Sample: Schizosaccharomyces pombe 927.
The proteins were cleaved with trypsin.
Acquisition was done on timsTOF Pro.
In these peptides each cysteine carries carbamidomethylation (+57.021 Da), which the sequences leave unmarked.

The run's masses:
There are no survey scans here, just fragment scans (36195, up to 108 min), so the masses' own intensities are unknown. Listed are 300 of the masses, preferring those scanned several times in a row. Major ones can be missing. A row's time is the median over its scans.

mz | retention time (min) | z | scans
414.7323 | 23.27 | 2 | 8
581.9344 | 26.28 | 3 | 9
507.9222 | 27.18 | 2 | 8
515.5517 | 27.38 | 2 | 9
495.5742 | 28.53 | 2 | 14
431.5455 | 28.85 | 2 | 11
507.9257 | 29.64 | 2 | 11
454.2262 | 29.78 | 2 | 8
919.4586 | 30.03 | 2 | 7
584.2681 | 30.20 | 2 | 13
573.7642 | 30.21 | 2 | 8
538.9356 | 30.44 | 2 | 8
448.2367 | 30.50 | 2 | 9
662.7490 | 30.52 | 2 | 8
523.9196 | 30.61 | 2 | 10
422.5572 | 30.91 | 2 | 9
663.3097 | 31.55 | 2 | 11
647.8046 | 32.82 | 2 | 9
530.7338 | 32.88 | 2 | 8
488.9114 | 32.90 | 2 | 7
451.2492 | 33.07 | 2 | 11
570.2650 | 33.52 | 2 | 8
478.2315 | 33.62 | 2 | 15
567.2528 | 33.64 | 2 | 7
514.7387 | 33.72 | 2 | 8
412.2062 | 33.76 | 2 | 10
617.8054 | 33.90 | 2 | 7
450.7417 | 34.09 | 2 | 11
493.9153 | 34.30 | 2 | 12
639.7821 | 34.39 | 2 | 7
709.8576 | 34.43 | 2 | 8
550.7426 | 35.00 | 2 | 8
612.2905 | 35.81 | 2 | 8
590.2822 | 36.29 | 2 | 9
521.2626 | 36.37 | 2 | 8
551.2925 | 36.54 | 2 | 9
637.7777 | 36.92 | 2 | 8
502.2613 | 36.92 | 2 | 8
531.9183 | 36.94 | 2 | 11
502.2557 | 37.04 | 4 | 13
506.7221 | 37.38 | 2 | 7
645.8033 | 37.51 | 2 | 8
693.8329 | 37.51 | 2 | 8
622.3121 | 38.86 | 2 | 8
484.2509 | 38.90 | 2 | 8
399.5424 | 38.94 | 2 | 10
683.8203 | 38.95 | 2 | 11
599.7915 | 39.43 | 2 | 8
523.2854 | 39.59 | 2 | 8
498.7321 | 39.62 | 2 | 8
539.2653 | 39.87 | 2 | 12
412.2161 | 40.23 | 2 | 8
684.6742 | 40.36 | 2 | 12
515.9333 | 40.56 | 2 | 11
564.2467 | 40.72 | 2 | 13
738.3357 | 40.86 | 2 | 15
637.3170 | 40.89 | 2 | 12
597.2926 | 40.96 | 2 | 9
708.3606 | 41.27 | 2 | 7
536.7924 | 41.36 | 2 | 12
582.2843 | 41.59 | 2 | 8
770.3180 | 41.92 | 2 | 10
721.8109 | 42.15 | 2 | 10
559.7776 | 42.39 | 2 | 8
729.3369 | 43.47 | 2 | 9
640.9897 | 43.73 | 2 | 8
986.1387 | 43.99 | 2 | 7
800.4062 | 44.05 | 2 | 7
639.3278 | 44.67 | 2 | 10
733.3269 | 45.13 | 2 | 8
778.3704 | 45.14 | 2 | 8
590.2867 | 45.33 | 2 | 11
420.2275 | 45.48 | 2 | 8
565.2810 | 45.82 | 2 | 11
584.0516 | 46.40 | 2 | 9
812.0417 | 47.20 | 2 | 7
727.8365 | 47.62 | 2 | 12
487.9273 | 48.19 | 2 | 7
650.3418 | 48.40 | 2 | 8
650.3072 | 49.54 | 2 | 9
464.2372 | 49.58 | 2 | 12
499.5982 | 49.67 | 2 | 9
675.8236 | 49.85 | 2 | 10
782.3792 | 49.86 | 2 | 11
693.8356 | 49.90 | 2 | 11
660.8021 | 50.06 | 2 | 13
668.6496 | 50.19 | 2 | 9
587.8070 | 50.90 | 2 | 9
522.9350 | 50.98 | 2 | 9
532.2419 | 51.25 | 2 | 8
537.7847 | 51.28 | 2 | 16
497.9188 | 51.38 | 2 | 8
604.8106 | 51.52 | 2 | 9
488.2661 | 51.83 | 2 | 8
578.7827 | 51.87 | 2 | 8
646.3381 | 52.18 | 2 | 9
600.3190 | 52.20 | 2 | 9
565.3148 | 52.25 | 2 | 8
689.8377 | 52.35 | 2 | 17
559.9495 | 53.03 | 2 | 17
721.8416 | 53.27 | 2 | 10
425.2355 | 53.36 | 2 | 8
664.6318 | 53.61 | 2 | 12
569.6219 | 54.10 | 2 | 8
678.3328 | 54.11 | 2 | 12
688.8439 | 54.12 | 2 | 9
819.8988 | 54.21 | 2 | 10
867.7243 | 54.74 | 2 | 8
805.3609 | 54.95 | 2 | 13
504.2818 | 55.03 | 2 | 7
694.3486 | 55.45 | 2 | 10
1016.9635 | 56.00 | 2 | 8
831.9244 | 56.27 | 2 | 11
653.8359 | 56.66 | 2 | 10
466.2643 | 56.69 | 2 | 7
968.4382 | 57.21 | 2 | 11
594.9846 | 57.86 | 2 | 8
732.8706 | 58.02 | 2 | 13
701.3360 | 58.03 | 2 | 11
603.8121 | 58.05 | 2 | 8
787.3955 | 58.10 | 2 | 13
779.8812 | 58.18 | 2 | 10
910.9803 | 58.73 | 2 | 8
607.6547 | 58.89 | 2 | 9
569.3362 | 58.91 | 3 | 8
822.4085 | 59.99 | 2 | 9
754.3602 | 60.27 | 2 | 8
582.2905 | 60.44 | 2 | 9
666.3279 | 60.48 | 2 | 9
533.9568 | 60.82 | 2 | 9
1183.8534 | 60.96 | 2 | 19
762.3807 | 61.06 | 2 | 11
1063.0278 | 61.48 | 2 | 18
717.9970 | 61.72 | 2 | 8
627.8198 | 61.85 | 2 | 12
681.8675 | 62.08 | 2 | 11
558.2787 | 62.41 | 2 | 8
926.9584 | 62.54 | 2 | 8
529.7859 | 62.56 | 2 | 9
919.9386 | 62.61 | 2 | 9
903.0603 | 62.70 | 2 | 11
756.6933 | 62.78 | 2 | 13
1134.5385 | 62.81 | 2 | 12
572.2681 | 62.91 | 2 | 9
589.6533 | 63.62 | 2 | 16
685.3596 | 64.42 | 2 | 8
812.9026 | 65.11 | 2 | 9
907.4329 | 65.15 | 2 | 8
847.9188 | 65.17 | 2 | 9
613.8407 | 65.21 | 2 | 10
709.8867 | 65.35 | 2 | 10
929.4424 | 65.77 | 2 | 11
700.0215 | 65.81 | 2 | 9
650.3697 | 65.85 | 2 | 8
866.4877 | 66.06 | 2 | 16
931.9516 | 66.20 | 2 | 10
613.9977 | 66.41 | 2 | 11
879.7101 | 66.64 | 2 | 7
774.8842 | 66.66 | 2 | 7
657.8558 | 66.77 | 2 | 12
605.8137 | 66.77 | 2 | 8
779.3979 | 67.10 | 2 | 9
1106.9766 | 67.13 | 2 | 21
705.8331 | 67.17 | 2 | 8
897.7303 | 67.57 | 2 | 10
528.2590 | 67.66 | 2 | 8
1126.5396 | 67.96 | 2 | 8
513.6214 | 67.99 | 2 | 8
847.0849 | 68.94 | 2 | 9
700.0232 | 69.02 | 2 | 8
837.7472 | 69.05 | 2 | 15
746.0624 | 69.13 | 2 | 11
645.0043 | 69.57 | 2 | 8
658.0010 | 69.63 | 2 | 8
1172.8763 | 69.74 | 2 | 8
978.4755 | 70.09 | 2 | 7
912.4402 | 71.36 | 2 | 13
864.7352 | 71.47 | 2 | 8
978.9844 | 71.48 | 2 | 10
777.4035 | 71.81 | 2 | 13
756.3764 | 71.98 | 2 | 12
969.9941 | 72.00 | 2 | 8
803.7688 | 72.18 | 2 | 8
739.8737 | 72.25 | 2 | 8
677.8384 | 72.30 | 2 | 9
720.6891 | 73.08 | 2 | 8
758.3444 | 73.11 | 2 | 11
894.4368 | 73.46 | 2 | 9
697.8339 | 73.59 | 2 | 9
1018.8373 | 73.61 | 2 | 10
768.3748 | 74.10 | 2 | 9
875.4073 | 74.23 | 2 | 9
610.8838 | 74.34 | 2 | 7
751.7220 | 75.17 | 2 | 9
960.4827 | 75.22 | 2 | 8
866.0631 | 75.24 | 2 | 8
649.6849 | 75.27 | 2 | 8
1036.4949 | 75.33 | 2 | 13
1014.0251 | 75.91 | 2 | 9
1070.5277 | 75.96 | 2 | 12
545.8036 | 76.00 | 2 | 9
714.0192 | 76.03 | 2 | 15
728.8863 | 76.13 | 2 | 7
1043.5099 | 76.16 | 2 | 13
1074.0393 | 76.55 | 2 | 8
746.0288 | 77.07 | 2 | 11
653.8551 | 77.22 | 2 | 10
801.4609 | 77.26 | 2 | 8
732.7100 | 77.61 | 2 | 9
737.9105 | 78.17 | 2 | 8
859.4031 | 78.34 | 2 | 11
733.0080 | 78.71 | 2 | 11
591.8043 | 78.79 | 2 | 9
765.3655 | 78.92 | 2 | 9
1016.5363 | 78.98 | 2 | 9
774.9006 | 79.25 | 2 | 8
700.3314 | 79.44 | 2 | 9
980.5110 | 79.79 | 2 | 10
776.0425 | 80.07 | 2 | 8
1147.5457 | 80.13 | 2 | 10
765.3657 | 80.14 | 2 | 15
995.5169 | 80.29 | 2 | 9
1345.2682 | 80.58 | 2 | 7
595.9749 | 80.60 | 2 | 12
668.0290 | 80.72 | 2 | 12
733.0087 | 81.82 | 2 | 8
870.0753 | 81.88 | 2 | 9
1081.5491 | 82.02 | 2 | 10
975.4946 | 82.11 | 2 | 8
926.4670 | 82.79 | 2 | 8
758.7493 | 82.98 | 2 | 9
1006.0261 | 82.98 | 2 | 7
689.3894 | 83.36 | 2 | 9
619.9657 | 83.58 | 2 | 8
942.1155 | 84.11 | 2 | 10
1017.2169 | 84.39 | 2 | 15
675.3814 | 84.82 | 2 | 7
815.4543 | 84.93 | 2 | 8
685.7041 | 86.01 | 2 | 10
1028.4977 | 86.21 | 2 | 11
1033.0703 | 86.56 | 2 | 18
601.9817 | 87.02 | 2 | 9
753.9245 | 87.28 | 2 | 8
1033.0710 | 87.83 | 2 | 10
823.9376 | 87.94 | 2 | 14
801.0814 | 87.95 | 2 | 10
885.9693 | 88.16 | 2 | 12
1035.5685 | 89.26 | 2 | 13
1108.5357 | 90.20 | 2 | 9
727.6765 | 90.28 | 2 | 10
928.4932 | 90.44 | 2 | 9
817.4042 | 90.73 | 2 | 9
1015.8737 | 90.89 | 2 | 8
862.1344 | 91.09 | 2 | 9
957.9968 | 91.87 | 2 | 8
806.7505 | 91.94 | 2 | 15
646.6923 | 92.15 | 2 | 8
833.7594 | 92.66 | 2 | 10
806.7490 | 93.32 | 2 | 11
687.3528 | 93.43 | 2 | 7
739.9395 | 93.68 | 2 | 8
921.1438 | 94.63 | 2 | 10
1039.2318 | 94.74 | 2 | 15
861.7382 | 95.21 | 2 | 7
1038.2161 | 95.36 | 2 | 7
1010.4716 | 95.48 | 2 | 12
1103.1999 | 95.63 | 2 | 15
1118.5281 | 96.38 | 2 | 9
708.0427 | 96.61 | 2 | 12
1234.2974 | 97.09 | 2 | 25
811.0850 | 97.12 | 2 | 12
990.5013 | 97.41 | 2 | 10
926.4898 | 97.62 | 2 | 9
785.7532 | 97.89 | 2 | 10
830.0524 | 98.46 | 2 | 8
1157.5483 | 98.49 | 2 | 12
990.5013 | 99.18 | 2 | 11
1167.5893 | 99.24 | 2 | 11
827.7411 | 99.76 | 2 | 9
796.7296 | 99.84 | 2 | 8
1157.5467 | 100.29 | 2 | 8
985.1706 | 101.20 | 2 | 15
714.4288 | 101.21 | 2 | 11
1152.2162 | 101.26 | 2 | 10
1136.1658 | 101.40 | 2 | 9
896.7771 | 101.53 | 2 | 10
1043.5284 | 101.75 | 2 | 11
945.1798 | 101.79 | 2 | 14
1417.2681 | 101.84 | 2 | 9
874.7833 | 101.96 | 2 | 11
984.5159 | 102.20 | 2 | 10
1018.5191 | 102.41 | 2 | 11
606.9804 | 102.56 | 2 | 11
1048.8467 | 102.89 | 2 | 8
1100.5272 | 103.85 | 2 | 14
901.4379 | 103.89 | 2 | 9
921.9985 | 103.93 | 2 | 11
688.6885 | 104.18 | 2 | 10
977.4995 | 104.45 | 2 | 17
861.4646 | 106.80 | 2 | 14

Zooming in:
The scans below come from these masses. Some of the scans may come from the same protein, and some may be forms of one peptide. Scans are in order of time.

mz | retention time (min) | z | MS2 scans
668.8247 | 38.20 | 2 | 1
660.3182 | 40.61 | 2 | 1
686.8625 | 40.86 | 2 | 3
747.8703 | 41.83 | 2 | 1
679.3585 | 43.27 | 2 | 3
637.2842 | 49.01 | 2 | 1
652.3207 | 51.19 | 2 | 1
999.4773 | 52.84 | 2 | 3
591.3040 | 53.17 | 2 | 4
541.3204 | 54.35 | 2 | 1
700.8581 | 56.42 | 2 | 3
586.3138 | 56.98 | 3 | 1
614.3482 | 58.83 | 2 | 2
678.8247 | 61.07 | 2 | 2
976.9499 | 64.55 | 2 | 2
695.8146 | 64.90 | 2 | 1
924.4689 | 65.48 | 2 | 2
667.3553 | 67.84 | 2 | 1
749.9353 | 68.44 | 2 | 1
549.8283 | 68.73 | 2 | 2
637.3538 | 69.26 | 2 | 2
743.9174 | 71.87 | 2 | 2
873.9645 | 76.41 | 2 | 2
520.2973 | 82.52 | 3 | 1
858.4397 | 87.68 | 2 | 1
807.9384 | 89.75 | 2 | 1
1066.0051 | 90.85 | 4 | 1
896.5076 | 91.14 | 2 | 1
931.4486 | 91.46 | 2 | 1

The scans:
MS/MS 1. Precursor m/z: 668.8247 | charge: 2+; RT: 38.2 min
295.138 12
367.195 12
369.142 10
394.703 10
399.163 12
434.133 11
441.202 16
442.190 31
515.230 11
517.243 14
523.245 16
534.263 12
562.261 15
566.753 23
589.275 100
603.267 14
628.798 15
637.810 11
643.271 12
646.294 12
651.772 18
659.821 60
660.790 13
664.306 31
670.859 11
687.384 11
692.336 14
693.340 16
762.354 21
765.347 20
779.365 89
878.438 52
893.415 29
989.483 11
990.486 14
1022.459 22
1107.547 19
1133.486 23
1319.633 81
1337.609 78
Best match: QTTQVSTGNWSK
Chance of being right: 90%
Source protein: Ferric reductase transmembrane component 1 (frp1, Q04800)
Fragment matches:
ion	m/z
b4-18	441.202
b4-17	442.190
y4-17	517.243
y4	534.263
precursor-18^2	659.821
y6	692.336
y7-17	762.354
y7	779.365
y8	878.438
y9-17	989.483
y10	1107.547

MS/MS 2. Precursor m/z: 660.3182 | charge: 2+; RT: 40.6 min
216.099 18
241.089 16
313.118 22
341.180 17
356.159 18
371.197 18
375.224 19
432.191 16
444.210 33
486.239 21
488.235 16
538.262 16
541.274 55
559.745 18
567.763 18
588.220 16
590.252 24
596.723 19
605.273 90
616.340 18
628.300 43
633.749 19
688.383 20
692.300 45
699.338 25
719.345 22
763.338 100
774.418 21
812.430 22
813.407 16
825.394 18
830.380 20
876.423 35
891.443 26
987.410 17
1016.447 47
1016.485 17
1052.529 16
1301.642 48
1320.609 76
Best match: SVQELASPGEM[Oxidation]R
Chance of being right: 90%
Source protein: Vacuolar protein sorting-associated protein 26 (vps26, Q10243)
Fragment matches:
ion	m/z
b4	444.210
y5-64	541.274
y5	605.273
y6-64	628.300
y6	692.300
y7-64	699.338
y7	763.338
b8	812.430
y8	876.423

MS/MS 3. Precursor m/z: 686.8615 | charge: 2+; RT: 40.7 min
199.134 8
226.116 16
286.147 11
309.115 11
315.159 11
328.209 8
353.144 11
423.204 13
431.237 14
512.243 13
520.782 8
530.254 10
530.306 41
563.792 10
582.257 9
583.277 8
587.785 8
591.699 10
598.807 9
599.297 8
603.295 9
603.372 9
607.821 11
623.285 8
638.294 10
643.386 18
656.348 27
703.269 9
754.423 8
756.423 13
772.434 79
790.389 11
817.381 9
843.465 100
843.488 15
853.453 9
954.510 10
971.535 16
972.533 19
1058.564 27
Best match: AATASQAEIVAQGR
Chance of being right: 99%
Source protein: Endocytosis protein end4 (end4, Q9P6L5)
Fragment matches:
ion	m/z
b3-18	226.116
y4	431.237
b6-18	512.243
y10-18^2	520.782
b6	530.254
y5	530.306
b7-18	583.277
y6	643.386
y7-18	754.423
y7	772.434
y8	843.465
y9-17	954.510
y9	971.535
y9 13C	972.533
y10	1058.564

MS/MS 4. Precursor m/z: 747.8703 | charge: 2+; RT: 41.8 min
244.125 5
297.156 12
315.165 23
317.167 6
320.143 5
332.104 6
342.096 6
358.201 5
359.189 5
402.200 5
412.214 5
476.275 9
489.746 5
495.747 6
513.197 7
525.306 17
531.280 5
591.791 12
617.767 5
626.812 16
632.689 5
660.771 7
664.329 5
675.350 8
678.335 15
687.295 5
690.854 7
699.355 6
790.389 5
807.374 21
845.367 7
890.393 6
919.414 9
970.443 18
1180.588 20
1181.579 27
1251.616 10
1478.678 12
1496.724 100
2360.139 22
Best match: DKAPIYESDETVK
Chance of being right: 99%
Source protein: Vacuolar protein sorting-associated protein 26 (vps26, Q10243)
Fragment matches:
ion	m/z
b2	244.125
b3-18	297.156
b3	315.165
b4	412.214
y4	476.275
b5	525.306
y6	678.335
y7	807.374
y8	970.443
y10	1180.588
y11	1251.616

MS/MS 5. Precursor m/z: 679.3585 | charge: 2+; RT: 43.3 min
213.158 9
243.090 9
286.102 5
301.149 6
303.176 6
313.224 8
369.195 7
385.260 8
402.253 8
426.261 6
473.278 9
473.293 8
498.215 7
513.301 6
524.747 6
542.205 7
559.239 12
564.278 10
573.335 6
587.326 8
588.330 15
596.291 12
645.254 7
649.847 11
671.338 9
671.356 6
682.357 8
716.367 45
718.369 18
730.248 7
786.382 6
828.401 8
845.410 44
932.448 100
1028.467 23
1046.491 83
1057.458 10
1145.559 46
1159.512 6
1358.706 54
Best match: LVVNSEENAVQR
Chance of being right: 99%
Source protein: AP-1 complex subunit gamma-1 (apl4, Q9UU81)
Fragment matches:
ion	m/z
b2	213.158
int(VNS)	301.149
y2	303.176
y3	402.253
y4	473.278
b5	513.301
y10-18^2	564.278
y5	587.326
y6	716.367
y7	845.410
y8	932.448
y9-18	1028.467
y9	1046.491
y10	1145.559

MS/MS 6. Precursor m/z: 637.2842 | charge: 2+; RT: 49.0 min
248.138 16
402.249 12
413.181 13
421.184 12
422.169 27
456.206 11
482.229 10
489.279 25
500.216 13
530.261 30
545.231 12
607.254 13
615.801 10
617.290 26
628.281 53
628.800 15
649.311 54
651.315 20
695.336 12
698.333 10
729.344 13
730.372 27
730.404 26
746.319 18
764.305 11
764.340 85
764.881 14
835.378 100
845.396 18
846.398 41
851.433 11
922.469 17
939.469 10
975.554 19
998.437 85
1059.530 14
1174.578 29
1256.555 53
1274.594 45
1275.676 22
Best match: QFYADCSNLR
Chance of being right: 99%
Source protein: Endocytosis protein end4 (end4, Q9P6L5)
Fragment matches:
ion	m/z
a2	248.138
y3	402.249
b3-18	421.184
b3-17	422.169
y4	489.279
b5-18	607.254
precursor-18^2	628.281
y5	649.311
y6-18	746.319
y6	764.340
y7	835.378
y8	998.437

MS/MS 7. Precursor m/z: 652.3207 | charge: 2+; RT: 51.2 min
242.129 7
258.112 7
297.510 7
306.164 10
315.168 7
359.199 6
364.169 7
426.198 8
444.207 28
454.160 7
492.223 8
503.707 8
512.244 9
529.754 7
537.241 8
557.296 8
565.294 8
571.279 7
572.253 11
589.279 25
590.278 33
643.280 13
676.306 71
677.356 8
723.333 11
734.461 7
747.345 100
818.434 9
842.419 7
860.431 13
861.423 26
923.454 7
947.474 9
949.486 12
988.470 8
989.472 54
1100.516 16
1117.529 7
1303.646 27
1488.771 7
Against scan 2, the neutral mass is about 16.00 Da lighter. Recurring here: that scan's b4. Moved by the same mass: scan 2's y5 to 589.279, y6 to 676.306, y7 to 747.345, y8 to 860.431.
Best match: SVQELASPGEMR
Chance of being right: 99%
Source protein: Vacuolar protein sorting-associated protein 26 (vps26, Q10243)
Fragment matches:
ion	m/z
y2	306.164
b3	315.168
b4-18	426.198
b4	444.207
y4	492.223
b5	557.296
y5-17	572.253
y5	589.279
y6	676.306
y7	747.345
y8-18	842.419
y8	860.431
y9	989.472
y10-17	1100.516
y10	1117.529

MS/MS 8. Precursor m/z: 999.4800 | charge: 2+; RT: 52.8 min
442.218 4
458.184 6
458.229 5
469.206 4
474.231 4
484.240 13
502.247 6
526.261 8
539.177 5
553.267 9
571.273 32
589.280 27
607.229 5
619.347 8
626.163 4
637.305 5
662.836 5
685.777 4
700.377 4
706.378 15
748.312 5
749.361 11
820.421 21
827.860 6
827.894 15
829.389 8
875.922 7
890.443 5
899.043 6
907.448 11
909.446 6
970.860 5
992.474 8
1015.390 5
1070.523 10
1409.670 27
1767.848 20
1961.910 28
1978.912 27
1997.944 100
Best match: ETIGTSPNQYSNSETITR
Chance of being right: 99%
Source protein: Vacuolar protein sorting-associated protein 26 (vps26, Q10243)
Fragment matches:
ion	m/z
b5-18	484.240
b5	502.247
b6-18	571.273
b6	589.280
y5	619.347
y6	706.378
y7	820.421
y15^2	827.894
y16-17^2	875.922
y8	907.448
y9	1070.523
y12	1409.670
y16	1767.848
precursor	1997.944

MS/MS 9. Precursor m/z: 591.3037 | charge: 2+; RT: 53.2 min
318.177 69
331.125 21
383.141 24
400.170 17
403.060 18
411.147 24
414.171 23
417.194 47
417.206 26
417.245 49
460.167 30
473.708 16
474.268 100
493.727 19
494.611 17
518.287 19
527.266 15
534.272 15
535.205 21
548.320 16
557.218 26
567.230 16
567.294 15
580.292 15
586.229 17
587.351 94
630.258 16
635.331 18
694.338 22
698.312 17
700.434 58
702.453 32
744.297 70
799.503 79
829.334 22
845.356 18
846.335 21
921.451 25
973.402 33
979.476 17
Best match: no peptide assigned

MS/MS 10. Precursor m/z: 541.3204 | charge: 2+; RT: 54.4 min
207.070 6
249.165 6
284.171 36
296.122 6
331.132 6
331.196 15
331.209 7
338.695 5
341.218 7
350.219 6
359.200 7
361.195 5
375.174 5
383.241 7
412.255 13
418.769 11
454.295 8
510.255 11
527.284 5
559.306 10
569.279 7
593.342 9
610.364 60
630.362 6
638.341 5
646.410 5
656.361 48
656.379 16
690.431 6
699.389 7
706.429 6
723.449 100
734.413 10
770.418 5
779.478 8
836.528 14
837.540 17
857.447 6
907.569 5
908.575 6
Best match: SSALLNIVHK
Chance of being right: 99%
Source protein: Ferric reductase transmembrane component 1 (frp1, Q04800)
Fragment matches:
ion	m/z
y2	284.171
int(LLN)	341.218
int(IVH)	350.219
y3	383.241
int(ALLN)	412.255
y7^2	418.769
y5-17	593.342
y5	610.364
y6-17	706.429
y6	723.449
y7	836.528
y8	907.569
y8 13C	908.575

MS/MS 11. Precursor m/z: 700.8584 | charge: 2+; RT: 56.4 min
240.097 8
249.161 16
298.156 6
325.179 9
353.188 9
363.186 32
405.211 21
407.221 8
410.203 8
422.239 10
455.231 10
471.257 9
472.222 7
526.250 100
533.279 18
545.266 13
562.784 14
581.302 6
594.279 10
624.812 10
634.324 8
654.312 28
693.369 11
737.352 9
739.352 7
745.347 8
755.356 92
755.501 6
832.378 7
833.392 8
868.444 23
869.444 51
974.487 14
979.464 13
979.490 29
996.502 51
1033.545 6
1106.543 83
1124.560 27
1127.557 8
Best match: YLQQLTQYSEK
Chance of being right: 99%
Source protein: Endocytosis protein end4 (end4, Q9P6L5)
Fragment matches:
ion	m/z
a2	249.161
y3	363.186
b3	405.211
int(QQLT)	471.257
y4	526.250
b4	533.279
y9^2	562.784
y5	654.312
y6-18	737.352
y6	755.356
y7	868.444
y8-17	979.464
y8	996.502
y9-18	1106.543
y9	1124.560

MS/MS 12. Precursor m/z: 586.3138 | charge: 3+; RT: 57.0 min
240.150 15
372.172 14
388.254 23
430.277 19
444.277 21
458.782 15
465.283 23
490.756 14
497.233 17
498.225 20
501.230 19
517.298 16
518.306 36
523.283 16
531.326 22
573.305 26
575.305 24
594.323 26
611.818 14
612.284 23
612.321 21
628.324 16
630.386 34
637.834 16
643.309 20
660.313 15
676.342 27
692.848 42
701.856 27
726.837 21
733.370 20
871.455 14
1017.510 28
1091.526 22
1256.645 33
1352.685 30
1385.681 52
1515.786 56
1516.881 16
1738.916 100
Best match: QLLQEKEEELEIQK
Chance of being right: 99%
Source protein: Endocytosis protein end4 (end4, Q9P6L5)
Fragment matches:
ion	m/z
y3	388.254
b4-18	465.283
b8-18^2	490.756
y4	517.298
y9^2	573.305
b5-18	594.323
b10-18^2	611.818
b10-18^2 13C	612.321
y5	630.386
b11-18^2	676.342
y11-18^2	692.848
y11^2	701.856
b12-17^2	733.370
y8	1017.510
y10-18	1256.645
y11-17	1385.681
y12	1515.786

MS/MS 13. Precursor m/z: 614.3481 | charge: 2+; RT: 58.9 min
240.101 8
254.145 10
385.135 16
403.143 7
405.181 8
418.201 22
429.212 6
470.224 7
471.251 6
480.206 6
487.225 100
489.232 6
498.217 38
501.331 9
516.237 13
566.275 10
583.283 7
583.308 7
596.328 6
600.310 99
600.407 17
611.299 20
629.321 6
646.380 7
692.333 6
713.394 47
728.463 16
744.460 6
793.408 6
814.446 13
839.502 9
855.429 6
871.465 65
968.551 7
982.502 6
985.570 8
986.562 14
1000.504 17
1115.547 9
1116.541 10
Best match: EIEQQVQILK
Chance of being right: 90%
Source protein: Endocytosis protein end4 (end4, Q9P6L5)
Fragment matches:
ion	m/z
y4	501.331
y5	600.407
y6	728.463
y7-17	839.502
b7	855.429
y8-17	968.551
y8	985.570

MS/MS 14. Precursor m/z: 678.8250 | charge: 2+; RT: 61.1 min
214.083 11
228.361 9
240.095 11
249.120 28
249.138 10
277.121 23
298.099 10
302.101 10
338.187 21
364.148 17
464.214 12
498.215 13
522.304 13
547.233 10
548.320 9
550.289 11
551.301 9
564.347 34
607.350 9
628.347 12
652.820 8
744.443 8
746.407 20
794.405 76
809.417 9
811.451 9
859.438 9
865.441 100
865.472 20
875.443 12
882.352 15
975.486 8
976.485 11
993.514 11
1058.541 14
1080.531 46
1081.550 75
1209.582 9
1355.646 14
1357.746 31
Best match: FESQADDLIYR
Chance of being right: 99%
Source protein: AP-1 complex subunit gamma-1 (apl4, Q9UU81)
Fragment matches:
ion	m/z
a2	249.120
b2	277.121
int(ADD)	302.101
y2	338.187
b3	364.148
y4	564.347
y6	794.405
y7	865.441
y8-18	975.486
y8-17	976.485
y8	993.514
y9	1080.531
y10	1209.582

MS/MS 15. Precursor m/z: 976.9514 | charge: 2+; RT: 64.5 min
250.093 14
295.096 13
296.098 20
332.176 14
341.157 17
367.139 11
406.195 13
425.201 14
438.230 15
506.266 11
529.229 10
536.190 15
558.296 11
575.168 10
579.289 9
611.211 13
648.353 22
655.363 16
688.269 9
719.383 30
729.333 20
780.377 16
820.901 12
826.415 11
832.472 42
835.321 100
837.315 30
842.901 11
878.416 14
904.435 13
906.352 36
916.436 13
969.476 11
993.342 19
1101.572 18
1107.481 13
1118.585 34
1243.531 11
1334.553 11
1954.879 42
Best match: KGASVEFLQSAPGADEAM[Oxidation]E
Chance of being right: 90%
Source protein: Ribosome assembly factor mrt4 (mrt4, Q9USZ6)
Fragment matches:
ion	m/z
y2	295.096
b7	719.383
b17-18^2	820.901
b8	832.472
y8	835.321
y9	906.352
b11-17	1101.572
b11	1118.585

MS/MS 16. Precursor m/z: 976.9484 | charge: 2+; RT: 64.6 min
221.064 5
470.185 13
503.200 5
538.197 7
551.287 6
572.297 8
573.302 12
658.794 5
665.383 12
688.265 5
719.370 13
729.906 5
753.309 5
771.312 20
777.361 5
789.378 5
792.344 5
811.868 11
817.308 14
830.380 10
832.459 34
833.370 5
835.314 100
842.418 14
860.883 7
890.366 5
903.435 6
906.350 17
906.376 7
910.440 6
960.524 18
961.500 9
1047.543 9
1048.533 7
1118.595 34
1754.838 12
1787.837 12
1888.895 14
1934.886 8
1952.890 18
Same precursor as scan 15 and at about the same time. The peaks in common include that scan's b7, b8, b11, y8 and y9.
Best match: KGASVEFLQSAPGADEAM[Oxidation]E
Chance of being right: 90%
Source protein: Ribosome assembly factor mrt4 (mrt4, Q9USZ6)
Fragment matches:
ion	m/z
int(PGADE)	470.185
b11-17^2	551.287
b6	572.297
b7	719.370
y8-64	771.312
y8-18	817.308
b8	832.459
y8	835.314
b18^2	903.435
y9	906.350
b9	960.524
b10	1047.543
b11	1118.595
b18-18	1787.837
precursor	1952.890

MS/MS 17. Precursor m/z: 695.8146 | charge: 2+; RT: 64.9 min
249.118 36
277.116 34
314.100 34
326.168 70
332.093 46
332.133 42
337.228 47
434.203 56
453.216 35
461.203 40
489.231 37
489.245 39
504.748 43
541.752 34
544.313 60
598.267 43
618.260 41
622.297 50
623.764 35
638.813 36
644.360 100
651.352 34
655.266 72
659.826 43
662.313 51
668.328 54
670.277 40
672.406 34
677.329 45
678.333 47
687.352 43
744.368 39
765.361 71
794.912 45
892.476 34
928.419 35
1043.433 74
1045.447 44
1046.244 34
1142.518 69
Best match: TFVDYEFEQGR
Chance of being right: 99%
Source protein: Vacuolar protein sorting-associated protein 26 (vps26, Q10243)
Fragment matches:
ion	m/z
y4	489.245
y6	765.361
y7	928.419
y8	1043.433
y9	1142.518

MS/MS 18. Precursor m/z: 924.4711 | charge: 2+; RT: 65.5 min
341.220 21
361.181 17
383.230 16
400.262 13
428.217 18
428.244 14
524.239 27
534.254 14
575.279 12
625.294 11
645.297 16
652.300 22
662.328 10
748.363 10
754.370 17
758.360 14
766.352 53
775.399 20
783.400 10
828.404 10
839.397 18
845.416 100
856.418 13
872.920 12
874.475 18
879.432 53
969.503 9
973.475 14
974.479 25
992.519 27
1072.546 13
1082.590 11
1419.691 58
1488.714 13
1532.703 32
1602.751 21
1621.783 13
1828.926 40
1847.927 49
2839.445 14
Best match: GQLEQSNVLLNQYDAR
Chance of being right: 99%
Source protein: Endocytosis protein end4 (end4, Q9P6L5)
Fragment matches:
ion	m/z
y3	361.181
b4	428.217
y4	524.239
b6-18	625.294
y5	652.300
y6	766.352
y13^2	775.399
b8-17	839.397
b8	856.418
y7	879.432
b9	969.503
y8	992.519
b10	1082.590
b14	1602.751
precursor	1847.927
Probable second peptide in the scan: ILNSPSYVQPCVVDAGK, charge 2, m/z 923.97; its peaks: b3 341.220, y7 748.363, y8 845.416, b8 874.475, y9 973.475, y10 1072.546, y13 1419.691

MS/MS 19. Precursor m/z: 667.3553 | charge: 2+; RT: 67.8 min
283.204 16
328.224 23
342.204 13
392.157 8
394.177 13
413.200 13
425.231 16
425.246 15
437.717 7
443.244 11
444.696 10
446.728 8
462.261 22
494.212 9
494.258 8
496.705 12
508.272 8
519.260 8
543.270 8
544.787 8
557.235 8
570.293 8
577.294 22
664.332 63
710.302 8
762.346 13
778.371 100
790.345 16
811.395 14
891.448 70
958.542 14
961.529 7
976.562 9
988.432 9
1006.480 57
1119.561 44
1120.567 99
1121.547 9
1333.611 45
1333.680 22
Best match: TILDLNSDSSLR
Chance of being right: 99%
Source protein: AP-1 complex subunit gamma-1 (apl4, Q9UU81)
Fragment matches:
ion	m/z
b3	328.224
int(ILD)	342.204
b4-18	425.246
y8-17^2	437.717
b4	443.244
y4	462.261
y5	577.294
y6	664.332
y7	778.371
y8	891.448
y9	1006.480
y10	1119.561

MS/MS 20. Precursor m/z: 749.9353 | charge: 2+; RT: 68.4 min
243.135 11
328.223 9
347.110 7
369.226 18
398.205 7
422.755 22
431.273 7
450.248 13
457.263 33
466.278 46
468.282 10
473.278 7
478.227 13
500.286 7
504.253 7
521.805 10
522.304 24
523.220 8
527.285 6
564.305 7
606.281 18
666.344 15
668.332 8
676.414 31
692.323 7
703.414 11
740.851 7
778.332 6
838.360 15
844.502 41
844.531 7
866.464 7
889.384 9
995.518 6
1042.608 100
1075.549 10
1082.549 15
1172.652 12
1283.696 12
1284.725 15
Best match: TILEPTPAPLPPPR
Chance of being right: 99%
Source protein: AP-1 complex subunit gamma-1 (apl4, Q9UU81)
Fragment matches:
ion	m/z
int(LE)	243.135
b3	328.223
y3	369.226
y8^2	422.755
b4	457.263
y4	466.278
y9^2	473.278
y10^2	521.805
y6	676.414
y8	844.502
y10	1042.608
y12	1284.725

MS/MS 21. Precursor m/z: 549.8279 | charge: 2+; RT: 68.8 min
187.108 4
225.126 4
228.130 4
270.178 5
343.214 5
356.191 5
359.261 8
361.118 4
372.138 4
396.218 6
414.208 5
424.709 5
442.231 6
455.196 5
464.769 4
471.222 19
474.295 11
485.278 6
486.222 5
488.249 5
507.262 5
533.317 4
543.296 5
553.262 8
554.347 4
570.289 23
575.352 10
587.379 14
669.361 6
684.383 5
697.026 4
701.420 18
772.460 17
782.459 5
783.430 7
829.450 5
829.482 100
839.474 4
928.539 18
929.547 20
Best match: GIVGANLDVIK
Chance of being right: 99%
Source protein: Large ribosomal subunit protein eL24A (rpl2401, Q92354) (or a close relative)
Fragment matches:
ion	m/z
b3	270.178
int(GANL)	356.191
y3	359.261
int(NLDV)	442.231
y9^2	464.769
y4	474.295
y5	587.379
y6-17	684.383
y6	701.420
y7	772.460
y8	829.482
b9	839.474
y9	928.539
y9 13C	929.547

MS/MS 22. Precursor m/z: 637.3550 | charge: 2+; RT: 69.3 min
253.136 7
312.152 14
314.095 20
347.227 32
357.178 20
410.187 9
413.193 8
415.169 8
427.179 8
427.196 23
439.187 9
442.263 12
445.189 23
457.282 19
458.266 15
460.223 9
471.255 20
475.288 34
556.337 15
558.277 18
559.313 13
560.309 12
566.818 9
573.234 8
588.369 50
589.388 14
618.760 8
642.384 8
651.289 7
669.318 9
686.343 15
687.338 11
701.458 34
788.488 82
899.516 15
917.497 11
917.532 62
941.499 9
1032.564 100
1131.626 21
Best match: AAVDESLLQLSK
Chance of being right: 99%
Source protein: Endocytosis protein end4 (end4, Q9P6L5)
Fragment matches:
ion	m/z
y3	347.227
b4	357.178
int(SLLQ)	442.263
y4-18	457.282
y4-17	458.266
y4	475.288
y5	588.369
b7	686.343
y6	701.458
y7	788.488
y8-18	899.516
y8	917.532
y9	1032.564
y10	1131.626

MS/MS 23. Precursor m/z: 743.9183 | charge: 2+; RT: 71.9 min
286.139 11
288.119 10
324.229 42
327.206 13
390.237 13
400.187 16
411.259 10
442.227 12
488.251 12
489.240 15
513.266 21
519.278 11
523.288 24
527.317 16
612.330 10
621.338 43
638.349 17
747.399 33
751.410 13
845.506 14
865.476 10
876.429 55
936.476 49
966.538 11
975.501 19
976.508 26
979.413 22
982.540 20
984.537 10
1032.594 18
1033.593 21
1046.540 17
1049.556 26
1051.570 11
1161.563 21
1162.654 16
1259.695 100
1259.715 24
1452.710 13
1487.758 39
Best match: VQPLLANEVQTFK
Chance of being right: 99%
Source protein: Endocytosis protein end4 (end4, Q9P6L5)
Fragment matches:
ion	m/z
int(PLL)	324.229
y4	523.288
y11-18^2	621.338
int(PLLANE)	638.349
y6	751.410
b8	865.476
y8	936.476
y9	1049.556
y10	1162.654
y11	1259.695

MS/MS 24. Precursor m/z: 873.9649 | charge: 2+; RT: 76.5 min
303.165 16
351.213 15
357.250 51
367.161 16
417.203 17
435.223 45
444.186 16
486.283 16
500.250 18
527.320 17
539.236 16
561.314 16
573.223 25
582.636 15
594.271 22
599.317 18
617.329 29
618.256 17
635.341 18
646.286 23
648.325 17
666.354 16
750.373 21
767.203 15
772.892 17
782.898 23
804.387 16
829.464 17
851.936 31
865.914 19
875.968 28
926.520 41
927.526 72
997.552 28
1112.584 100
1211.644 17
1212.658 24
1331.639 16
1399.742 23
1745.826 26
Best match: ALYSTVDAPETLEPLK
Chance of being right: 99%
Source protein: Endocytosis protein end4 (end4, Q9P6L5)
Fragment matches:
ion	m/z
y3	357.250
b4	435.223
y4	486.283
b6-18	617.329
b6	635.341
b7	750.373
y14-18^2	772.892
y7	829.464
y8	926.520
y9	997.552
y10	1112.584
y11	1211.644
y13	1399.742

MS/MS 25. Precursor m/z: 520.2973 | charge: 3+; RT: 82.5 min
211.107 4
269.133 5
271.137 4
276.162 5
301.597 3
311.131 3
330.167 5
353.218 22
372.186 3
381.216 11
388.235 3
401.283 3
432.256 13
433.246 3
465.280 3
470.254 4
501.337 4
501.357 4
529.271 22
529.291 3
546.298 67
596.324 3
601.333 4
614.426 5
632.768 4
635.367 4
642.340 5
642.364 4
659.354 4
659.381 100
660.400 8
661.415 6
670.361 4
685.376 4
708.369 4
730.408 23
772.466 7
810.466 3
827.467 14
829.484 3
Best match: no confident match

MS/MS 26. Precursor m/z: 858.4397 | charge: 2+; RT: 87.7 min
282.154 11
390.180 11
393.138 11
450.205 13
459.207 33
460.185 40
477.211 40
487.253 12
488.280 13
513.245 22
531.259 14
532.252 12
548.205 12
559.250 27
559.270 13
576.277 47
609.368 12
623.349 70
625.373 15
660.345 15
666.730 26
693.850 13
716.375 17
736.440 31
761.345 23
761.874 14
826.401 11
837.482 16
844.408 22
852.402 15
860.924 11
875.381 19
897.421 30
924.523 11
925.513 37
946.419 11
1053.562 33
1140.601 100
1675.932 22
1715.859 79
Best match: SAGNFVSESTLSTFLR
Chance of being right: 90%
Source protein: AP-1 complex subunit gamma-1 (apl4, Q9UU81)
Fragment matches:
ion	m/z
int(AGNF)	390.180
b5-18	459.207
b5-17	460.185
b5	477.211
b6-17	559.250
b6	576.277
y5	623.349
y6	736.440
y7	837.482
y8	924.523
y9	1053.562
y10	1140.601
precursor	1715.859

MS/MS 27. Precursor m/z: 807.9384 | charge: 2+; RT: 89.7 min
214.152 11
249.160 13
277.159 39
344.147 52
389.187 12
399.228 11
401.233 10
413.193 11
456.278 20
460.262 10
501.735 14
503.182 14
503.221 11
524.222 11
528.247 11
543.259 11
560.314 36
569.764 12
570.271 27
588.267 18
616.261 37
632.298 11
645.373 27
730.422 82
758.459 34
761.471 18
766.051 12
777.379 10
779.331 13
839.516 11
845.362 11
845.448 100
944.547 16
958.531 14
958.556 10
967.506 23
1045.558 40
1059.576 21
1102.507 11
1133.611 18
Best match: LDDIVDSVLATGIQR
Chance of being right: 90%
Source protein: Endocytosis protein end4 (end4, Q9P6L5)
Fragment matches:
ion	m/z
b3	344.147
y3-17	399.228
y6	645.373
y7	758.459
y8-18	839.516
y9	944.547
y10	1059.576

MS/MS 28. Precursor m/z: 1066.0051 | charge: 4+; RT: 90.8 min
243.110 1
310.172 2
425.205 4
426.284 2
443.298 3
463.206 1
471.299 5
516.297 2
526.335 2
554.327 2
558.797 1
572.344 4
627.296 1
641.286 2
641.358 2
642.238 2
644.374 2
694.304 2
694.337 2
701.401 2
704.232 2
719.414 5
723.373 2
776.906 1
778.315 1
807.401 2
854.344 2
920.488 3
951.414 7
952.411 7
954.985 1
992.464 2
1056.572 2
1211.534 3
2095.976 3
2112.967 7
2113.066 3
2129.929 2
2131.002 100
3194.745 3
Best match: unidentified
Several fragments fit a peptide of similar m/z: FPLITFSNPYPGENEDYK, charge 2, m/z 1066.01; its peaks: y3 425.205, b4 471.299, b5 572.344, b6 719.414, b8 920.488

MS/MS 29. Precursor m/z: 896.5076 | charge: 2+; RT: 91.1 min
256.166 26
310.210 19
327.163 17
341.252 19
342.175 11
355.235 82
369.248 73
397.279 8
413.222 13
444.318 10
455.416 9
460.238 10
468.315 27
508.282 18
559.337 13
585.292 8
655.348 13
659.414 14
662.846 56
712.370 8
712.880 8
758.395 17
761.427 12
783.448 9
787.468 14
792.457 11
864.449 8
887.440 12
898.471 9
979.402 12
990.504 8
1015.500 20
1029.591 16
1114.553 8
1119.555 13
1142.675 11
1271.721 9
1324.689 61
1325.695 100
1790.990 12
Best match: IAALVPLVQESYGIYR
Chance of being right: 99%
Source protein: Endocytosis protein end4 (end4, Q9P6L5)
Fragment matches:
ion	m/z
b3	256.166
int(LVP)	310.210
a4	341.252
int(AALV)	355.235
b4	369.248
b5	468.315
y4	508.282
y11^2	662.846
y12^2	712.370
y6	758.395
y7	887.440
y8	1015.500
y9	1114.553
y11	1324.689

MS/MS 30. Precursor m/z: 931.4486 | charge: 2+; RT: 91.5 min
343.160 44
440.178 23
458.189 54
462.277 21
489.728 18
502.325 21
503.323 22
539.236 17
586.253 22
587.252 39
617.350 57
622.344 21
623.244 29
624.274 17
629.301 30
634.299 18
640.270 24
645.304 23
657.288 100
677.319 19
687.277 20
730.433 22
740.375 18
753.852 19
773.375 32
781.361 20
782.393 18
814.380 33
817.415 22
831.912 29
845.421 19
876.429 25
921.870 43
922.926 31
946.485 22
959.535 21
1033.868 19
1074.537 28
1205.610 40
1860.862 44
Best match: NDIDQAMDTQIDELLK
Chance of being right: 99%
Source protein: Endocytosis protein end4 (end4, Q9P6L5)
Fragment matches:
ion	m/z
b3	343.160
b4-18	440.178
b4	458.189
y4	502.325
b5	586.253
y5	617.350
b6-17	640.270
b6	657.288
y6	730.433
precursor-17^2	922.926
y8	959.535
y10	1205.610

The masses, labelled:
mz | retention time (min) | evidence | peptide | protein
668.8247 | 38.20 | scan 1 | QTTQVSTGNWSK | frp1
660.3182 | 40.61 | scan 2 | SVQELASPGEM[Oxidation]R | vps26
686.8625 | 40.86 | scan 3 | AATASQAEIVAQGR | end4
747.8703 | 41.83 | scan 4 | DKAPIYESDETVK | vps26
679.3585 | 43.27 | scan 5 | LVVNSEENAVQR | apl4
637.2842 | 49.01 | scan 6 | QFYADCSNLR | end4
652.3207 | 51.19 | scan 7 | SVQELASPGEMR | vps26
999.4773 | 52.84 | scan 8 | ETIGTSPNQYSNSETITR | vps26
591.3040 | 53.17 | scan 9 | unlabelled | -
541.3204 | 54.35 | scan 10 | SSALLNIVHK | frp1
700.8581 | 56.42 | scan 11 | YLQQLTQYSEK | end4
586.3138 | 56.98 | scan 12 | QLLQEKEEELEIQK | end4
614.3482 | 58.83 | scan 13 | EIEQQVQILK | end4
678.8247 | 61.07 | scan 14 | FESQADDLIYR | apl4
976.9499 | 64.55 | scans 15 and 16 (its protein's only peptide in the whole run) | KGASVEFLQSAPGADEAM[Oxidation]E | mrt4 (rests on one peptide)
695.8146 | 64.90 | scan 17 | TFVDYEFEQGR | vps26
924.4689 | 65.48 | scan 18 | GQLEQSNVLLNQYDAR | end4
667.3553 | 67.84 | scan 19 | TILDLNSDSSLR | apl4
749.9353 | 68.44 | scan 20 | TILEPTPAPLPPPR | apl4
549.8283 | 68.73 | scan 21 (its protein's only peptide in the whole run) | GIVGANLDVIK | rpl2401 (or a close relative) (rests on one peptide)
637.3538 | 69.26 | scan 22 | AAVDESLLQLSK | end4
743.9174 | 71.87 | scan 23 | VQPLLANEVQTFK | end4
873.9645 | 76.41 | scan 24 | ALYSTVDAPETLEPLK | end4
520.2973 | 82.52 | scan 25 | unlabelled | -
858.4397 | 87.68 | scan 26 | SAGNFVSESTLSTFLR | apl4
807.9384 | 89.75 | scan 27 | LDDIVDSVLATGIQR | end4
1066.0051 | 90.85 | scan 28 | unlabelled | -
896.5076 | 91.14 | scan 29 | IAALVPLVQESYGIYR | end4
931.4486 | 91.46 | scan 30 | NDIDQAMDTQIDELLK | end4

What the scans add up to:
- Scans 1 and 10: 2 peptides of Ferric reductase transmembrane component 1 (frp1, Q04800). These scans cover residues 103-114 and 454-463 of its 564 residues.
- Scans 2, 4, 7, 8 and 17: 4 peptides of Vacuolar protein sorting-associated protein 26 (vps26, Q10243). These scans cover residues 22-32, 34-46, 87-98 and 211-228 of its 298 residues.
- Scans 3, 6, 11, 12, 13, 18, 22, 23, 24, 27, 29 and 30: 12 peptides of Endocytosis protein end4 (end4, Q9P6L5). These scans cover residues 59-71, 194-209, 217-232, 244-253, 436-451, 634-659, 665-680, 686-700, 836-846, 928-941 and 1068-1077 of its 1102 residues.
- Scans 5, 14, 19, 20 and 26: 5 peptides of AP-1 complex subunit gamma-1 (apl4, Q9UU81). These scans cover residues 240-250, 323-334, 362-373, 456-471 and 613-626 of its 865 residues.